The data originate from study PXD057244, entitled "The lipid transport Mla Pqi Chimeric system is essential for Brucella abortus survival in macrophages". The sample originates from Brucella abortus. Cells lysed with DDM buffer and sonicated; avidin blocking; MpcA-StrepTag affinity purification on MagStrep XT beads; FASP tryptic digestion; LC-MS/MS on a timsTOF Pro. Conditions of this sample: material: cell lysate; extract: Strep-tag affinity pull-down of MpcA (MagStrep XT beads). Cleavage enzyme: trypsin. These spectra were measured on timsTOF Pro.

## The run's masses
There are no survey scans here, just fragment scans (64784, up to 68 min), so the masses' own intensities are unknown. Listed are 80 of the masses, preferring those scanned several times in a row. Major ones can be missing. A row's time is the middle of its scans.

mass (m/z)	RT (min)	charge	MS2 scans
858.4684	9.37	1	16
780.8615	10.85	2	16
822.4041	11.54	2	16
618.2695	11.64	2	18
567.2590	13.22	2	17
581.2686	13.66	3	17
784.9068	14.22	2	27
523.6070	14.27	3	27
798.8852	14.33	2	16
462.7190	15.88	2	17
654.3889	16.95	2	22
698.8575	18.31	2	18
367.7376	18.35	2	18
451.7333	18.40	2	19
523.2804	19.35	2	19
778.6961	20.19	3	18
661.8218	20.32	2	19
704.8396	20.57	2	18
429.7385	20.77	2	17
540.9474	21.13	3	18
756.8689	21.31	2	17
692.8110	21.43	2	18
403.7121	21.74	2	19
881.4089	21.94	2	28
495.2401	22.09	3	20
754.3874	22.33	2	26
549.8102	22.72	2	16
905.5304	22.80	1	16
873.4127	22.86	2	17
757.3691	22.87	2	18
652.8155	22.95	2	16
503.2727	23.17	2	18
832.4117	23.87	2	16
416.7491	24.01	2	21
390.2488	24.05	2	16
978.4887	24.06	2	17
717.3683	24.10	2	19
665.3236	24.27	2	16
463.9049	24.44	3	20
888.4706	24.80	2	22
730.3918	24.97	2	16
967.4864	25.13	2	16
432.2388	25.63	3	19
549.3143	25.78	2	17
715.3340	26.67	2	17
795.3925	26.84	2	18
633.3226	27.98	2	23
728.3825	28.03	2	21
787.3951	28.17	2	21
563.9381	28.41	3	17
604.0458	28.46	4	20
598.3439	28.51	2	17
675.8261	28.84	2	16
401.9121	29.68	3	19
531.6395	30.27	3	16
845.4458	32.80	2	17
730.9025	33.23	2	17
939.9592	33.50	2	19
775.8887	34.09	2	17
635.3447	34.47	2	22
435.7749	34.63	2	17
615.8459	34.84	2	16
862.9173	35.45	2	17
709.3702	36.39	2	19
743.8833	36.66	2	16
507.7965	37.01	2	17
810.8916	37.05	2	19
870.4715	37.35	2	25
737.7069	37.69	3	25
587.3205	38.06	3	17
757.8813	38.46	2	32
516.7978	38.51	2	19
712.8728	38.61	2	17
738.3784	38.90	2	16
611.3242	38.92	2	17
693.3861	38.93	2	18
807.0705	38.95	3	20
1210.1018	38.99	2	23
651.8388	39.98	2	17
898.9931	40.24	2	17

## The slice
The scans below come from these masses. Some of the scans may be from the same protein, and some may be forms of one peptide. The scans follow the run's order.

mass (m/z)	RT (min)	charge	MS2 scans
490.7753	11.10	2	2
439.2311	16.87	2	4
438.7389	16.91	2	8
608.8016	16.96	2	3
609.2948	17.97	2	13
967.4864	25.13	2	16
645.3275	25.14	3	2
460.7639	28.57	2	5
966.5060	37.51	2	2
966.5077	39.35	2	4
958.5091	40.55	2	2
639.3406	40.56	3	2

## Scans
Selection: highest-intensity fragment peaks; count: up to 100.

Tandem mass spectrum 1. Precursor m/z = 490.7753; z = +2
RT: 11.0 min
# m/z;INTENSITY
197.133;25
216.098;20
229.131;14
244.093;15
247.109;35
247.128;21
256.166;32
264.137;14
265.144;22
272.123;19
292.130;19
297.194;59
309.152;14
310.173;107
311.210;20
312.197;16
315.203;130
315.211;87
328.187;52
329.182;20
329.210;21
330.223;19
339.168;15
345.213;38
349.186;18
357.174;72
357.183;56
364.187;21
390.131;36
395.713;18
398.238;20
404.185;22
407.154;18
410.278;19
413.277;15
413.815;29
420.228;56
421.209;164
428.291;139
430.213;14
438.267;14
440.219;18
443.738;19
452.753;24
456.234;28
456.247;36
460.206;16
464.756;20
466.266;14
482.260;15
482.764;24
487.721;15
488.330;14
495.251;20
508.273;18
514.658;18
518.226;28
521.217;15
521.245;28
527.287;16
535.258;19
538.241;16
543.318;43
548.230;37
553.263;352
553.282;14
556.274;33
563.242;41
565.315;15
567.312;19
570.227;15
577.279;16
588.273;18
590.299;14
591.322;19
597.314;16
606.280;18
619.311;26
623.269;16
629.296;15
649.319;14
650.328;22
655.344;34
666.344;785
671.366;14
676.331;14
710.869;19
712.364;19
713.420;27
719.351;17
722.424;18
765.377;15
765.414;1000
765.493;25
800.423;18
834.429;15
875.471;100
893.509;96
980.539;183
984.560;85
Peaks accounted for:
* 765.414 = y6
* 666.344 = y5
* 553.263 = y4
* 980.539 = precursor
* 421.209 = y3-NH3
* 428.291 = b4
* 315.203 = b3
* 310.173 = y2
* 893.509 = y7
* 357.174 = IDQ internal
* 297.194 = b3-H2O
* 328.187 = VID internal
* 543.318 = b5
* 456.247 = VIDQ internal
* 216.098 = DQ-CO internal
* 292.130 = QY internal
* 410.278 = b4-H2O
* 535.258 = y4-H2O
* 407.154 = DQY internal
* 482.260 = precursor-NH3 2+
* 834.429 = b7
* 244.093 = DQ internal
* 671.366 = b6
* 649.319 = y5-NH3
Proposed peptides:
1. SKVIDQYK (high)

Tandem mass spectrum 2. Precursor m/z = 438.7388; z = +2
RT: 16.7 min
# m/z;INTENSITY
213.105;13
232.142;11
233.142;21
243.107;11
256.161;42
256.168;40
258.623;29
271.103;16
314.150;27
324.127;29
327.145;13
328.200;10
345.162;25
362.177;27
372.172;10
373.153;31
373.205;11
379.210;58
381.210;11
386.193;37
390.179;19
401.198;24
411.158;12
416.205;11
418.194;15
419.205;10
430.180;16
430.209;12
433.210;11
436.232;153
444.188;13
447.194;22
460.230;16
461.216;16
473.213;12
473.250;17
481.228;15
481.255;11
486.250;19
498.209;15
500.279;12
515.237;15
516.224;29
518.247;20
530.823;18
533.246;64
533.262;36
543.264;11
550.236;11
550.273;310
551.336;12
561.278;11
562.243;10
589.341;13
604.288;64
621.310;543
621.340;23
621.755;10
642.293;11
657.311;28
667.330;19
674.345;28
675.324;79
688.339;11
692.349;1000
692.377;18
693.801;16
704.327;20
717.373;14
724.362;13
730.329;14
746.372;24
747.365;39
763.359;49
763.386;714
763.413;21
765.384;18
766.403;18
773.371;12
Peaks accounted for:
* 692.349 = y7
* 763.386 = y8
* 621.310 = y6
* 550.273 = y5
* 436.232 = y4
* 675.324 = y7-NH3
* 604.288 = y6-NH3
* 533.246 = y5-NH3
* 379.210 = y3
* 256.168 = b3
* 362.177 = y3-NH3
* 746.372 = y8-NH3
* 390.179 = ANGF internal
* 232.142 = y2
* 419.205 = y4-NH3
Proposed peptides:
1. IAAANGFGR (high)

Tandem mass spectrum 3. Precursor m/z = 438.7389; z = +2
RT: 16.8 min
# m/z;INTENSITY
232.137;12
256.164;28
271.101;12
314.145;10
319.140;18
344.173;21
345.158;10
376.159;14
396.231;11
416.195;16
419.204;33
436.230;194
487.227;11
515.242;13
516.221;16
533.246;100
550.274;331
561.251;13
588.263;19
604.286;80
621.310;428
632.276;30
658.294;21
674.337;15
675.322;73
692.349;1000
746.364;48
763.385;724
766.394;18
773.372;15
Same precursor as scan 2 and at about the same time. Shared peaks include that scan's b3, y2, y4, y5, y6, y7 and y8.
Peaks accounted for:
* 692.349 = y7
* 763.385 = y8
* 621.310 = y6
* 550.274 = y5
* 436.230 = y4
* 533.246 = y5-NH3
* 604.286 = y6-NH3
* 675.322 = y7-NH3
* 746.364 = y8-NH3
* 419.204 = y4-NH3
* 256.164 = b3
* 319.140 = NGF internal
* 376.159 = NGFG internal
* 232.137 = y2
* 314.145 = AANG internal
Proposed peptides:
1. IAAANGFGR (high)

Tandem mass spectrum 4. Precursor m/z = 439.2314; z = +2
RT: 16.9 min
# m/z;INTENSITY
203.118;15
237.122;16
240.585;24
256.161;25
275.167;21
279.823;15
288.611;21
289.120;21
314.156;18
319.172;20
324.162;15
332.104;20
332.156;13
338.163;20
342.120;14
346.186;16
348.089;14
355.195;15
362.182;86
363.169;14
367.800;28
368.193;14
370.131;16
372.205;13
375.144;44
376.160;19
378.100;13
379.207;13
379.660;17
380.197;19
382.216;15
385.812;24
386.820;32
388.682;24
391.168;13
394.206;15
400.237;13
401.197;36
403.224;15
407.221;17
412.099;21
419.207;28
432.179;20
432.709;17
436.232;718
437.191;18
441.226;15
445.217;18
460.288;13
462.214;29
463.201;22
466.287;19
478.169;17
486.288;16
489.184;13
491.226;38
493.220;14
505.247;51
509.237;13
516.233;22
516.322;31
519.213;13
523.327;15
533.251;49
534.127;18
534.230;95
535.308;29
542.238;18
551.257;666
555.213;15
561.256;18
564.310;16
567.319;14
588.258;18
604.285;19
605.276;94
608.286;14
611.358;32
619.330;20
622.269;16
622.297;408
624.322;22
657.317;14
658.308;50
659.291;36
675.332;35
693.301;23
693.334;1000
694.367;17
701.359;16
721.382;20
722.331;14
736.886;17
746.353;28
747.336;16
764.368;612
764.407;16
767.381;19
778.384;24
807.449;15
Compared with scan 3, the neutral mass is about 0.99 Da heavier. Recurring here: scan 3's b3 and y4. Shifted by that mass: scan 3's y5 to 551.257, y6 to 622.297, y7 to 693.334, y8 to 764.368.
Peaks accounted for:
* 693.334 = y7
* 436.232 = y4
* 551.257 = y5
* 764.368 = y8
* 622.297 = y6
* 534.230 = y5-NH3
* 605.276 = y6-NH3
* 362.182 = y3-NH3
* 419.207 = y4-NH3
* 256.161 = b3
* 747.336 = y8-NH3
* 379.207 = y3
Proposed peptides:
1. IAAAN[Deamidated]GFGR (high)

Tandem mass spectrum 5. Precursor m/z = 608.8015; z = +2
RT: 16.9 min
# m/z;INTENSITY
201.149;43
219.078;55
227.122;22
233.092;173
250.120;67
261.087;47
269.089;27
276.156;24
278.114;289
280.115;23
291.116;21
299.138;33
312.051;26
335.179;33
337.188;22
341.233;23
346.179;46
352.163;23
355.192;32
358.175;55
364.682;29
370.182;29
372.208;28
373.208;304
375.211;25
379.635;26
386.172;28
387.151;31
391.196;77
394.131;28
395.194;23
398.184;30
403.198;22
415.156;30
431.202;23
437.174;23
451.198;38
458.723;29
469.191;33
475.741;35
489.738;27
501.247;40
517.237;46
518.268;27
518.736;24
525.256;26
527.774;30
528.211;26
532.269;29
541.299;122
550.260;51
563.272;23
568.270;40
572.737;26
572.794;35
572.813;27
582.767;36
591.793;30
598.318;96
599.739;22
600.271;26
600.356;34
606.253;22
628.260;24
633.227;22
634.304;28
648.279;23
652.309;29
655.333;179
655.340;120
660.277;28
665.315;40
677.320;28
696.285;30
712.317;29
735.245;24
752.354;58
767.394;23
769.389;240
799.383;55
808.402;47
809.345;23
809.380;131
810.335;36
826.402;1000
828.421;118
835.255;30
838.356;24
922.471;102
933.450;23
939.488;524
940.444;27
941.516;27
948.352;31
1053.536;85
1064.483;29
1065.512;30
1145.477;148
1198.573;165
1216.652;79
Peaks accounted for:
* 826.402 = y9
* 939.488 = y10
* 373.208 = y3
* 278.114 = b2
* 769.389 = y8
* 809.380 = y9-NH3
* 541.299 = y5
* 655.340 = y7
* 922.471 = y10-NH3
* 598.318 = y6
* 1053.536 = y11
* 391.196 = b3
* 250.120 = a2
* 752.354 = y8-NH3
* 808.402 = y9-H2O
* 261.087 = b2-NH3
* 518.268 = y11-H2O 2+
* 276.156 = y2
* 395.194 = PAPE internal
Proposed peptides:
1. YNIGNGGPAPEK (high)

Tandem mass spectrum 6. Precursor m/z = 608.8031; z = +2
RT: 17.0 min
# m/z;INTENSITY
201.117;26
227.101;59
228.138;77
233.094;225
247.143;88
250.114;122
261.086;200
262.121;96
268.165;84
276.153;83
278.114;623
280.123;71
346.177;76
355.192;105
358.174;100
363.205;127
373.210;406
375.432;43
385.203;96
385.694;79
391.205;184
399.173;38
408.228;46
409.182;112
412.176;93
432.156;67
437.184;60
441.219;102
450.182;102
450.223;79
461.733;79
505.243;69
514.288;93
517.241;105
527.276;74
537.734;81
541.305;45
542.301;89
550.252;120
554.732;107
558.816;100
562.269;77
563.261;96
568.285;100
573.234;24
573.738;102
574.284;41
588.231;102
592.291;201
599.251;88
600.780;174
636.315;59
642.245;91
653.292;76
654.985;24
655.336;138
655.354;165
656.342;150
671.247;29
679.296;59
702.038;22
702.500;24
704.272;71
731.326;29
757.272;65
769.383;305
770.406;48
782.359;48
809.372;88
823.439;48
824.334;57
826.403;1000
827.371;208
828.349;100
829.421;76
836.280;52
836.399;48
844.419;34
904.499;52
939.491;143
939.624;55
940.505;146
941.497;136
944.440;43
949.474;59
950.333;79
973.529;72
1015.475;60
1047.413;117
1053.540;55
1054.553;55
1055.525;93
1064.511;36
The same precursor as scan 5 and at about the same time. Shared peaks include scan 5's y2, y3, y5, y7, y8, y9, y10 and y11.
Peaks accounted for:
* 826.403 = y9
* 278.114 = b2
* 373.210 = y3
* 769.383 = y8
* 827.371 = b9-NH3
* 261.086 = b2-NH3
* 391.205 = b3
* 939.491 = y10
* 655.336 = y7
* 363.205 = a3
* 250.114 = a2
* 355.192 = y3-H2O
* 385.203 = y8 2+
* 809.372 = y9-NH3
* 276.153 = y2
* 461.733 = y10-NH3 2+
* 562.269 = b5
* 527.276 = y11 2+
* 1053.540 = y11
* 541.305 = y5
Proposed peptides:
1. YNIGNGGPAPEK (high)

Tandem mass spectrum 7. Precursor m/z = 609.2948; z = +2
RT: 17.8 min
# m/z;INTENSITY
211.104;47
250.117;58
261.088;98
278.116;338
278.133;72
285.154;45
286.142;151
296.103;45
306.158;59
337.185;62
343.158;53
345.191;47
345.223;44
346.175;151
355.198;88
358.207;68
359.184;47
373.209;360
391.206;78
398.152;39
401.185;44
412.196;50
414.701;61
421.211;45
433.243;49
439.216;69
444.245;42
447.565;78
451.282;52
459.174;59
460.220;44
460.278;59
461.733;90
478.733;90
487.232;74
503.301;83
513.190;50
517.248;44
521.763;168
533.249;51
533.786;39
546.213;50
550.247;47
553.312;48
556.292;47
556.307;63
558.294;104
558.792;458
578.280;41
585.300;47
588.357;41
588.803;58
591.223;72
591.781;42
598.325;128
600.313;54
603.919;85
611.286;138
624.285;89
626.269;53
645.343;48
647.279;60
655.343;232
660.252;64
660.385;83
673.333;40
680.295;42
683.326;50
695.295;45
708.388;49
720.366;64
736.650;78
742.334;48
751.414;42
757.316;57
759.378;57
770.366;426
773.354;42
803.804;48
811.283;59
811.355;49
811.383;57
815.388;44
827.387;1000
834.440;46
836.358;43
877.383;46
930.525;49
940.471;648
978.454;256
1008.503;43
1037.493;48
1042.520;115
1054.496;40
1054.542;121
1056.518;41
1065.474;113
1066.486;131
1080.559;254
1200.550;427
Against scan 6, this peptide measures about 0.98 Da heavier. The peaks in common include scan 6's b2, y3 and y7. Shifted by that mass: scan 6's y8 to 770.366, y9 to 827.387, y10 to 940.471.
Peaks accounted for:
* 827.387 = y9
* 940.471 = y10
* 770.366 = y8
* 373.209 = y3
* 278.116 = b2
* 655.343 = y7
* 286.142 = IGN[Deamidated] internal
* 598.325 = y6
* 261.088 = b2-NH3
* 461.733 = y10-H2O 2+
* 355.198 = y3-H2O
* 660.252 = b7-NH3
* 250.117 = a2
* 757.316 = b8-NH3
* 343.158 = IGN[Deamidated]G internal
* 546.213 = b5-NH3
* 1037.493 = y11-NH3
* 285.154 = NIG internal
* 444.245 = y4
* 1054.496 = y11
Proposed peptides:
1. YNIGN[Deamidated]GGPAPEK (high)

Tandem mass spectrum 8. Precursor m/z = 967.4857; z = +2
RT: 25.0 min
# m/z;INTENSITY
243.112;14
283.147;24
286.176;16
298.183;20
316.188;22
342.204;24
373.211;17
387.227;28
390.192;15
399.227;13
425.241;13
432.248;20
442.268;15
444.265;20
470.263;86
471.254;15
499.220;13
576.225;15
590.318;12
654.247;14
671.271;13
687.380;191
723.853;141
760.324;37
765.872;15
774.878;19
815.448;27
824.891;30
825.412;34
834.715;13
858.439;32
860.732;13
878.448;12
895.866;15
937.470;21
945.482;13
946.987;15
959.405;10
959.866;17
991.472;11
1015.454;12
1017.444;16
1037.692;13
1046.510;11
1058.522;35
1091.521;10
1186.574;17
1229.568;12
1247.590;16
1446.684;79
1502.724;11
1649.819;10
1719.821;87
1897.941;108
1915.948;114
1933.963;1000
Peaks accounted for:
* 1933.963 = precursor
* 687.380 = y7
* 723.853 = y13 2+
* 1719.821 = y16
* 470.263 = b5-H2O
* 1446.684 = y13
* 760.324 = PYQDQQ internal
* 1058.522 = y10
* 858.439 = b8-H2O
* 824.891 = y15 2+
* 387.227 = b4
* 815.448 = y8
* 432.248 = y4
* 1186.574 = y11
* 1247.590 = b11
* 286.176 = b3
* 765.872 = y14-NH3 2+
* 590.318 = y6
* 1229.568 = b11-H2O
* 1502.724 = b14
* 991.472 = b9
Proposed peptides:
1. TIATTPYQDQQPGTSGLR (high)

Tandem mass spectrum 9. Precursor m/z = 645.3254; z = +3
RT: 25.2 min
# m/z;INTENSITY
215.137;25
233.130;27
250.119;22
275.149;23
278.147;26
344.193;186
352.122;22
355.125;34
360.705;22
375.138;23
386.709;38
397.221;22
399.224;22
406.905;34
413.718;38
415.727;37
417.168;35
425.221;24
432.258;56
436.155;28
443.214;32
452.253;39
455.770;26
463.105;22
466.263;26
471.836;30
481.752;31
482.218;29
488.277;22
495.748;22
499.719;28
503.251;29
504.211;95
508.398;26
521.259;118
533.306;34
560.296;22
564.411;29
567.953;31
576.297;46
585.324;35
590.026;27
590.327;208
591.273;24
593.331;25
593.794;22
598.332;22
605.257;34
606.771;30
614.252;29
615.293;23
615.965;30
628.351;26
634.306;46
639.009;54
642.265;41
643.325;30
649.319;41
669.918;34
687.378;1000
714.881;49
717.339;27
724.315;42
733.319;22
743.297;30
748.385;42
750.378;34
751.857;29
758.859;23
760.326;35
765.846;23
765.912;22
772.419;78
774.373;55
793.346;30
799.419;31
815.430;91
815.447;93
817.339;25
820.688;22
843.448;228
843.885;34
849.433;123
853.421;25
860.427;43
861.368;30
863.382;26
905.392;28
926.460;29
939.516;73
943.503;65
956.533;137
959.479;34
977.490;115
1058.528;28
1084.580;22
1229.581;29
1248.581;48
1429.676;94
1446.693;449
The same neutral mass as scan 8, at another charge and at about the same time. Recurring here: that scan's y4, y6, y7, y8, y10 and y13.
Peaks accounted for:
* 687.378 = y7
* 1446.693 = y13
* 590.327 = y6
* 344.193 = y7 2+
* 521.259 = y10-NH3 2+
* 504.211 = PYQD internal
* 1429.676 = y13-NH3
* 815.430 = y8
* 943.503 = y9
* 432.258 = y4
* 774.373 = y14 2+
* 860.427 = y16 2+
* 748.385 = b7
* 585.324 = b6
* 760.326 = PYQDQQ internal
* 533.306 = y5
* 1229.581 = b11-H2O
* 926.460 = y9-NH3
* 1058.528 = y10
* 215.137 = b2
* 593.794 = y11 2+
* 488.277 = b5
* 399.224 = y8-H2O 2+
Proposed peptides:
1. TIATTPYQDQQPGTSGLR (high)
Another precursor seems to contribute: RPIYAGNAIQTVQSTDAK (3+), giving y6 649.319, b8 843.448, y8 849.433, b9 956.533, y9 977.490

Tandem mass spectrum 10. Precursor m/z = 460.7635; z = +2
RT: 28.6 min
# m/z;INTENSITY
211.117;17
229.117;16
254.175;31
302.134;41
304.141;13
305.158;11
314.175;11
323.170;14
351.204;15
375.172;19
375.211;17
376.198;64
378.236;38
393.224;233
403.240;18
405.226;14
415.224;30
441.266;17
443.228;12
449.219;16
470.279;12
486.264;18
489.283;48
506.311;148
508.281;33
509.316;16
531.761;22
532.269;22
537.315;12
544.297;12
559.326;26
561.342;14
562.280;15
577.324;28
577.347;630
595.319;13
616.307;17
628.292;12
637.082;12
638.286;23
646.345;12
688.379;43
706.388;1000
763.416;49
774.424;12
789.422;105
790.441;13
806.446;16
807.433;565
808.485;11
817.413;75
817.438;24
Peaks accounted for:
* 706.388 = y6
* 577.347 = y5
* 807.433 = y7
* 393.224 = y3
* 506.311 = y4
* 789.422 = y7-H2O
* 376.198 = y3-NH3
* 489.283 = y4-NH3
* 688.379 = y6-H2O
* 302.134 = TEA internal
* 415.224 = b4
* 375.211 = y3-H2O
Proposed peptides:
1. ITEAIFAR (high)

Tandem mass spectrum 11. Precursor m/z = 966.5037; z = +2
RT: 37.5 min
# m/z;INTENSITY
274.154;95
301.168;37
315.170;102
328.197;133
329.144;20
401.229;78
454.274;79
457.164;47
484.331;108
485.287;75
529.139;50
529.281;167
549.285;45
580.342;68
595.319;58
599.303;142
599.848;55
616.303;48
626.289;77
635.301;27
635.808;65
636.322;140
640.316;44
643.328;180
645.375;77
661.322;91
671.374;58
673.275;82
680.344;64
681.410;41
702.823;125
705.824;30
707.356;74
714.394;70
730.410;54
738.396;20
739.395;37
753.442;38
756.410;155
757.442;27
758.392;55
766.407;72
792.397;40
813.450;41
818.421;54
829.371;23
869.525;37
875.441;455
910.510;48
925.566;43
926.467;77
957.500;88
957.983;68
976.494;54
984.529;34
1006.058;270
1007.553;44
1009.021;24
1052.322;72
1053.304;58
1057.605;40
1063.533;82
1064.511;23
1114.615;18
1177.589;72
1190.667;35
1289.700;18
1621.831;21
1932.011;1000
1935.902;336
Peaks accounted for:
* 1932.011 = precursor
* 875.441 = y8
* 643.328 = b7
* 529.281 = b5
* 756.410 = b8
* 636.322 = y5
* 957.500 = precursor-H2O 2+
* 1063.533 = y10
* 401.229 = b4
* 626.289 = b7-NH3
* 485.287 = y4-CH4SO
* 707.356 = y6
* 766.407 = y15 2+
* 714.394 = y7-CH4SO
* 957.983 = precursor-NH3 2+
* 976.494 = y9
* 549.285 = y4
* 739.395 = b8-NH3
* 738.396 = b8-H2O
* 1289.700 = y12
Proposed peptides:
1. IMVGQGGILSTPAASNM[Oxidation]IR (high)

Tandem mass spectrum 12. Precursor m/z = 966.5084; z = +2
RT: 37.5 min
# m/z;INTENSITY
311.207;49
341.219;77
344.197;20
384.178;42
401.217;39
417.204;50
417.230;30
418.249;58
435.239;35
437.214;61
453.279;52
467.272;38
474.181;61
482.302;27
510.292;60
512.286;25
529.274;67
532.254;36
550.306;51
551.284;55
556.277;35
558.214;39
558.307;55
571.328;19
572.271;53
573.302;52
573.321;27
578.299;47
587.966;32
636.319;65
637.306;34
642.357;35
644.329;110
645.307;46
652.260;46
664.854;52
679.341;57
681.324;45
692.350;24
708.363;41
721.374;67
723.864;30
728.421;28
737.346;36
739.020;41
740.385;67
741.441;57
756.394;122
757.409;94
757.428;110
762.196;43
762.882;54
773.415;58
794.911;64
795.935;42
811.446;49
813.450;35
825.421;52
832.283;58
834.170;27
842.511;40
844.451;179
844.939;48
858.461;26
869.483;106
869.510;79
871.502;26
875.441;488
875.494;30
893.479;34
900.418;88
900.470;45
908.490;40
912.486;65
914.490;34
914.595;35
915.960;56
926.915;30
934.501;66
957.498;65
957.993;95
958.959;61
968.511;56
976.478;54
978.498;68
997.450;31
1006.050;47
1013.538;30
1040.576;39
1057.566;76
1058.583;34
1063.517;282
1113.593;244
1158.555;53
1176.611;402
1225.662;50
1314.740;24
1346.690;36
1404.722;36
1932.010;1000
The same precursor as scan 11 and at about the same time. The peaks in common include that scan's b5, b8, y5, y8, y9 and y10.
Peaks accounted for:
* 875.441 = y8
* 1176.611 = y11
* 1063.517 = y10
* 844.451 = y17 2+
* 756.394 = b8
* 869.483 = b9
* 957.993 = precursor-NH3 2+
* 341.219 = GGIL internal
* 1057.566 = b11
* 529.274 = b5
* 934.501 = precursor-CH4SO 2+
* 636.319 = y5
* 912.486 = y9-CH4SO
* 957.498 = precursor-H2O 2+
* 794.911 = y16 2+
* 976.478 = y9
* 664.854 = y13-H2O 2+
* 1225.662 = b13
* 401.217 = b4
* 532.254 = y10 2+
* 1346.690 = y13
* 435.239 = y3
* 344.197 = b3
Proposed peptides:
1. IMVGQGGILSTPAASNM[Oxidation]IR (high)

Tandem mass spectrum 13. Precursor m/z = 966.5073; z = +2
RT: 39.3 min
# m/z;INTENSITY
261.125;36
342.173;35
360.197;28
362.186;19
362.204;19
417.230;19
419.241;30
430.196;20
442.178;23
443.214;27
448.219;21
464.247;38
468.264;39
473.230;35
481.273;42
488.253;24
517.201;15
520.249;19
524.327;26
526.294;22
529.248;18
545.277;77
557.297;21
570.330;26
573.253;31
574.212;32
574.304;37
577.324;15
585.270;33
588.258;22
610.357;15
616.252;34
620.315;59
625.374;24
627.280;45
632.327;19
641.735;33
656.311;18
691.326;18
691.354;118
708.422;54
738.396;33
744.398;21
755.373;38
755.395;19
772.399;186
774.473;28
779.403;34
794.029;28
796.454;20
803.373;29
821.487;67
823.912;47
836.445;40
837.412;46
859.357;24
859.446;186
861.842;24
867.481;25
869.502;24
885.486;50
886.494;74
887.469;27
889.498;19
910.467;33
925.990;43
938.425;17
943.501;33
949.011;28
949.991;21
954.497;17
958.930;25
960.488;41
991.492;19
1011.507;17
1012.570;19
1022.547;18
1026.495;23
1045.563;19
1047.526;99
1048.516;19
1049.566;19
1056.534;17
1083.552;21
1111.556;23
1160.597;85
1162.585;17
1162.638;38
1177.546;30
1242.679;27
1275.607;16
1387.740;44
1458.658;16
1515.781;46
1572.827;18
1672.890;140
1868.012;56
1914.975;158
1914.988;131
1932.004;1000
Peaks accounted for:
* 1932.004 = precursor
* 772.399 = b8
* 859.446 = y8
* 691.354 = y6
* 1047.526 = y10
* 1160.597 = y11
* 545.277 = b5
* 821.487 = b9-CH4SO
* 620.315 = y5
* 885.486 = b9
* 1515.781 = y15
* 1387.740 = y14
* 481.273 = b5-CH4SO
* 960.488 = y9
* 836.445 = y17 2+
* 755.373 = b8-NH3
* 261.125 = b2
* 585.270 = b6-NH3
* 419.241 = y3
* 360.197 = b3
* 867.481 = b9-H2O
* 1572.827 = y16
* 954.497 = b10-H2O
* 1056.534 = b11-NH3
Proposed peptides:
1. IM[Oxidation]VGQGGILSTPAASNMIR (high)

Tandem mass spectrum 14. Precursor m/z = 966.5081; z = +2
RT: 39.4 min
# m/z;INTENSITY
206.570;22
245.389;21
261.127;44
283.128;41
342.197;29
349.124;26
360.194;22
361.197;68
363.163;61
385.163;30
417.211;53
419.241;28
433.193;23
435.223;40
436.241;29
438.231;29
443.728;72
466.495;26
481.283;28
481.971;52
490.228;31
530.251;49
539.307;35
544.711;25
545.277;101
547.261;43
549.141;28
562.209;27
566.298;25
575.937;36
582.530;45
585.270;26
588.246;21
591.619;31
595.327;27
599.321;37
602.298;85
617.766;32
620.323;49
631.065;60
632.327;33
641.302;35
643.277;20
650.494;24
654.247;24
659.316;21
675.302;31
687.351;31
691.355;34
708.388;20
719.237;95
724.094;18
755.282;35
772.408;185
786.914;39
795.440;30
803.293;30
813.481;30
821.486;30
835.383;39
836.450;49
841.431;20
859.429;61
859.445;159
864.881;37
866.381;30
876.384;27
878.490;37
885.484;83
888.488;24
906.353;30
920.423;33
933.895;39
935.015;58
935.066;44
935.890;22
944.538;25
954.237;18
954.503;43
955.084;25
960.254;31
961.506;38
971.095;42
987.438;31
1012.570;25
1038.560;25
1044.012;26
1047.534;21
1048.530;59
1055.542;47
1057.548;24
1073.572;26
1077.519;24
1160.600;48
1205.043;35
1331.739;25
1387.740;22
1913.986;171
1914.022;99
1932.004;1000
The same precursor as scan 13 and at about the same time. Recurring here: that scan's y3, y5, y6, y8, y10, y11, y14 and y17 2+.
Peaks accounted for:
* 1932.004 = precursor
* 772.408 = b8
* 859.445 = y8
* 545.277 = b5
* 602.298 = b6
* 885.484 = b9
* 417.211 = b4
* 836.450 = y17 2+
* 620.323 = y5
* 1160.600 = y11
* 1055.542 = b11-H2O
* 261.127 = b2
* 954.503 = b10-H2O
* 786.914 = y16 2+
* 641.302 = b7-H2O
* 691.355 = y6
* 821.486 = b9-CH4SO
* 419.241 = y3
* 585.270 = b6-NH3
* 1073.572 = b11
* 360.194 = b3
* 1387.740 = y14
* 659.316 = b7
* 1047.534 = y10
* 841.431 = y8-H2O
Proposed peptides:
1. IM[Oxidation]VGQGGILSTPAASNMIR (high)

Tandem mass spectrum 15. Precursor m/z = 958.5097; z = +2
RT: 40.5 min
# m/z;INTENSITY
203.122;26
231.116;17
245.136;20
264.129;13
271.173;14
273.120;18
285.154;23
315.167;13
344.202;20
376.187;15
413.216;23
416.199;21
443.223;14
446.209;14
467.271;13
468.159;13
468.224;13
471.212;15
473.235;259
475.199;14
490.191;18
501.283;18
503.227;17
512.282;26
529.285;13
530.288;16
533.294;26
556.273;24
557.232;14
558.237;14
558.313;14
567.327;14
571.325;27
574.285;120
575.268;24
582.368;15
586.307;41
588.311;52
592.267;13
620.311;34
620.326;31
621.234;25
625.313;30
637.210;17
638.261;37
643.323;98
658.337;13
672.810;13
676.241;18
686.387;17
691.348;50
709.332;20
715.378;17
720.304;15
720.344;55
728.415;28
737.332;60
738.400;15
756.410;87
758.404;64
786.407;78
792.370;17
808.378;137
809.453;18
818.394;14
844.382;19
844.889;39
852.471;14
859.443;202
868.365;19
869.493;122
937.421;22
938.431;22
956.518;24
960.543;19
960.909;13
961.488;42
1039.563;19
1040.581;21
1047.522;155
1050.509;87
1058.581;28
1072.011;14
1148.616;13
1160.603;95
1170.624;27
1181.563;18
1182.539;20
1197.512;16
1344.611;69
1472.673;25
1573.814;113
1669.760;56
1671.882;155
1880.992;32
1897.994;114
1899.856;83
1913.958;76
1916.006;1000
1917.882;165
Against scan 11, this peptide measures about 15.99 Da lighter. The peaks in common include scan 11's b5, b7 and b8. Shifted by that mass, divided by the ion's charge: scan 11's y4 to 533.294, y5 to 620.326, y8 to 859.443, y10 to 1047.522, y15 2+ to 758.404.
Peaks accounted for:
* 1916.006 = precursor
* 859.443 = y8
* 1671.882 = y17
* 1047.522 = y10
* 869.493 = b9
* 643.323 = b7
* 1160.603 = y11
* 756.410 = b8
* 758.404 = y15 2+
* 691.348 = y6
* 586.307 = b6
* 620.326 = y5
* 625.313 = b7-H2O
* 728.415 = a8
* 533.294 = y4
* 956.518 = b10
* 285.154 = VGQ internal
* 416.199 = MVGQ internal
* 344.202 = b3
* 245.136 = b2
* 1039.563 = b11-H2O
* 273.120 = ASN internal
* 501.283 = a5
* 738.400 = b8-H2O
* 271.173 = y2-NH3
* 852.471 = b9-NH3
* 529.285 = b5
Proposed peptides:
1. IMVGQGGILSTPAASNMIR (high)
Another precursor seems to contribute: MVTNGAYMLESFTPNDK (2+), giving b2 231.116, b4 446.209, y4 473.235, b5 503.227, y5 574.285, b7 737.332, y9 1050.509, y11 1344.611, y13 1472.673

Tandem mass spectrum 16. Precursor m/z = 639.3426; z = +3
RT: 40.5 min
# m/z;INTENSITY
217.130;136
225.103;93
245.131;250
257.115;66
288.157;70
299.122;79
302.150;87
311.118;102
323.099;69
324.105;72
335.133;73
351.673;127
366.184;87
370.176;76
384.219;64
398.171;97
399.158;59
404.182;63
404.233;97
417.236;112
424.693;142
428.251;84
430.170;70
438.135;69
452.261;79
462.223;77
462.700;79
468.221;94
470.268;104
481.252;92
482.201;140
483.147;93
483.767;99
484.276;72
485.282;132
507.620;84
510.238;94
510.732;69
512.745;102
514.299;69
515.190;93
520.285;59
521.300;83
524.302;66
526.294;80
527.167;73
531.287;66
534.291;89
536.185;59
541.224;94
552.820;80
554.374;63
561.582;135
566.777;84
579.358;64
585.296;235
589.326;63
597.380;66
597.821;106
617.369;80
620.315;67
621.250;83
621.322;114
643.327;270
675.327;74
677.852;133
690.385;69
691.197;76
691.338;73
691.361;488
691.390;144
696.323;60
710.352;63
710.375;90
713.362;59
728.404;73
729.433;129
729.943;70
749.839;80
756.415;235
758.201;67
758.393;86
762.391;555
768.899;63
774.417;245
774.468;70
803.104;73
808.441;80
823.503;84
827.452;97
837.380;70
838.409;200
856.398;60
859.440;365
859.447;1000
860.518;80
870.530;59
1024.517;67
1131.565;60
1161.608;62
Same neutral mass as scan 15, at another charge and at about the same time. Recurring here: scan 15's b2, b7, b8, y5, y6, y8 and y15 2+.
Peaks accounted for:
* 859.447 = y8
* 762.391 = y7
* 691.361 = y6
* 643.327 = b7
* 245.131 = b2
* 756.415 = b8
* 827.452 = y17-H2O 2+
* 302.150 = y5-NH3 2+
* 758.393 = y15 2+
* 620.315 = y5
Proposed peptides:
1. IMVGQGGILSTPAASNMIR (fairly high)

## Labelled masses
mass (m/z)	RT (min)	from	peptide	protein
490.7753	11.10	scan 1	SKVIDQYK	pgm
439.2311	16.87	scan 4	IAAAN[Deamidated]GFGR	pgm
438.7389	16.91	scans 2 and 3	IAAANGFGR	pgm
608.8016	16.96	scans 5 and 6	YNIGNGGPAPEK	pgm
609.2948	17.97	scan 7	YNIGN[Deamidated]GGPAPEK	pgm
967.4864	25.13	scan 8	TIATTPYQDQQPGTSGLR	pgm
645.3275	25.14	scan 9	TIATTPYQDQQPGTSGLR	pgm
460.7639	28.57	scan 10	ITEAIFAR	pgm
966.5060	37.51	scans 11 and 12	IMVGQGGILSTPAASNM[Oxidation]IR	pgm
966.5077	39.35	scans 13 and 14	IM[Oxidation]VGQGGILSTPAASNMIR	pgm
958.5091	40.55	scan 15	IMVGQGGILSTPAASNMIR	pgm
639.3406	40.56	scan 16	IMVGQGGILSTPAASNMIR	pgm

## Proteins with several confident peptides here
- Scans 1, 2, 3, 4, 5, 6, 7, 8, 9, 10, 11, 12, 13, 14, 15 and 16: 6 peptides of phosphoglucomutase (alpha-D-glucose-1,6-bisphosphate-dependent) (pgm, Q57FV8). These scans cover residues 5-22, 73-100 and 127-154 of its 543 residues.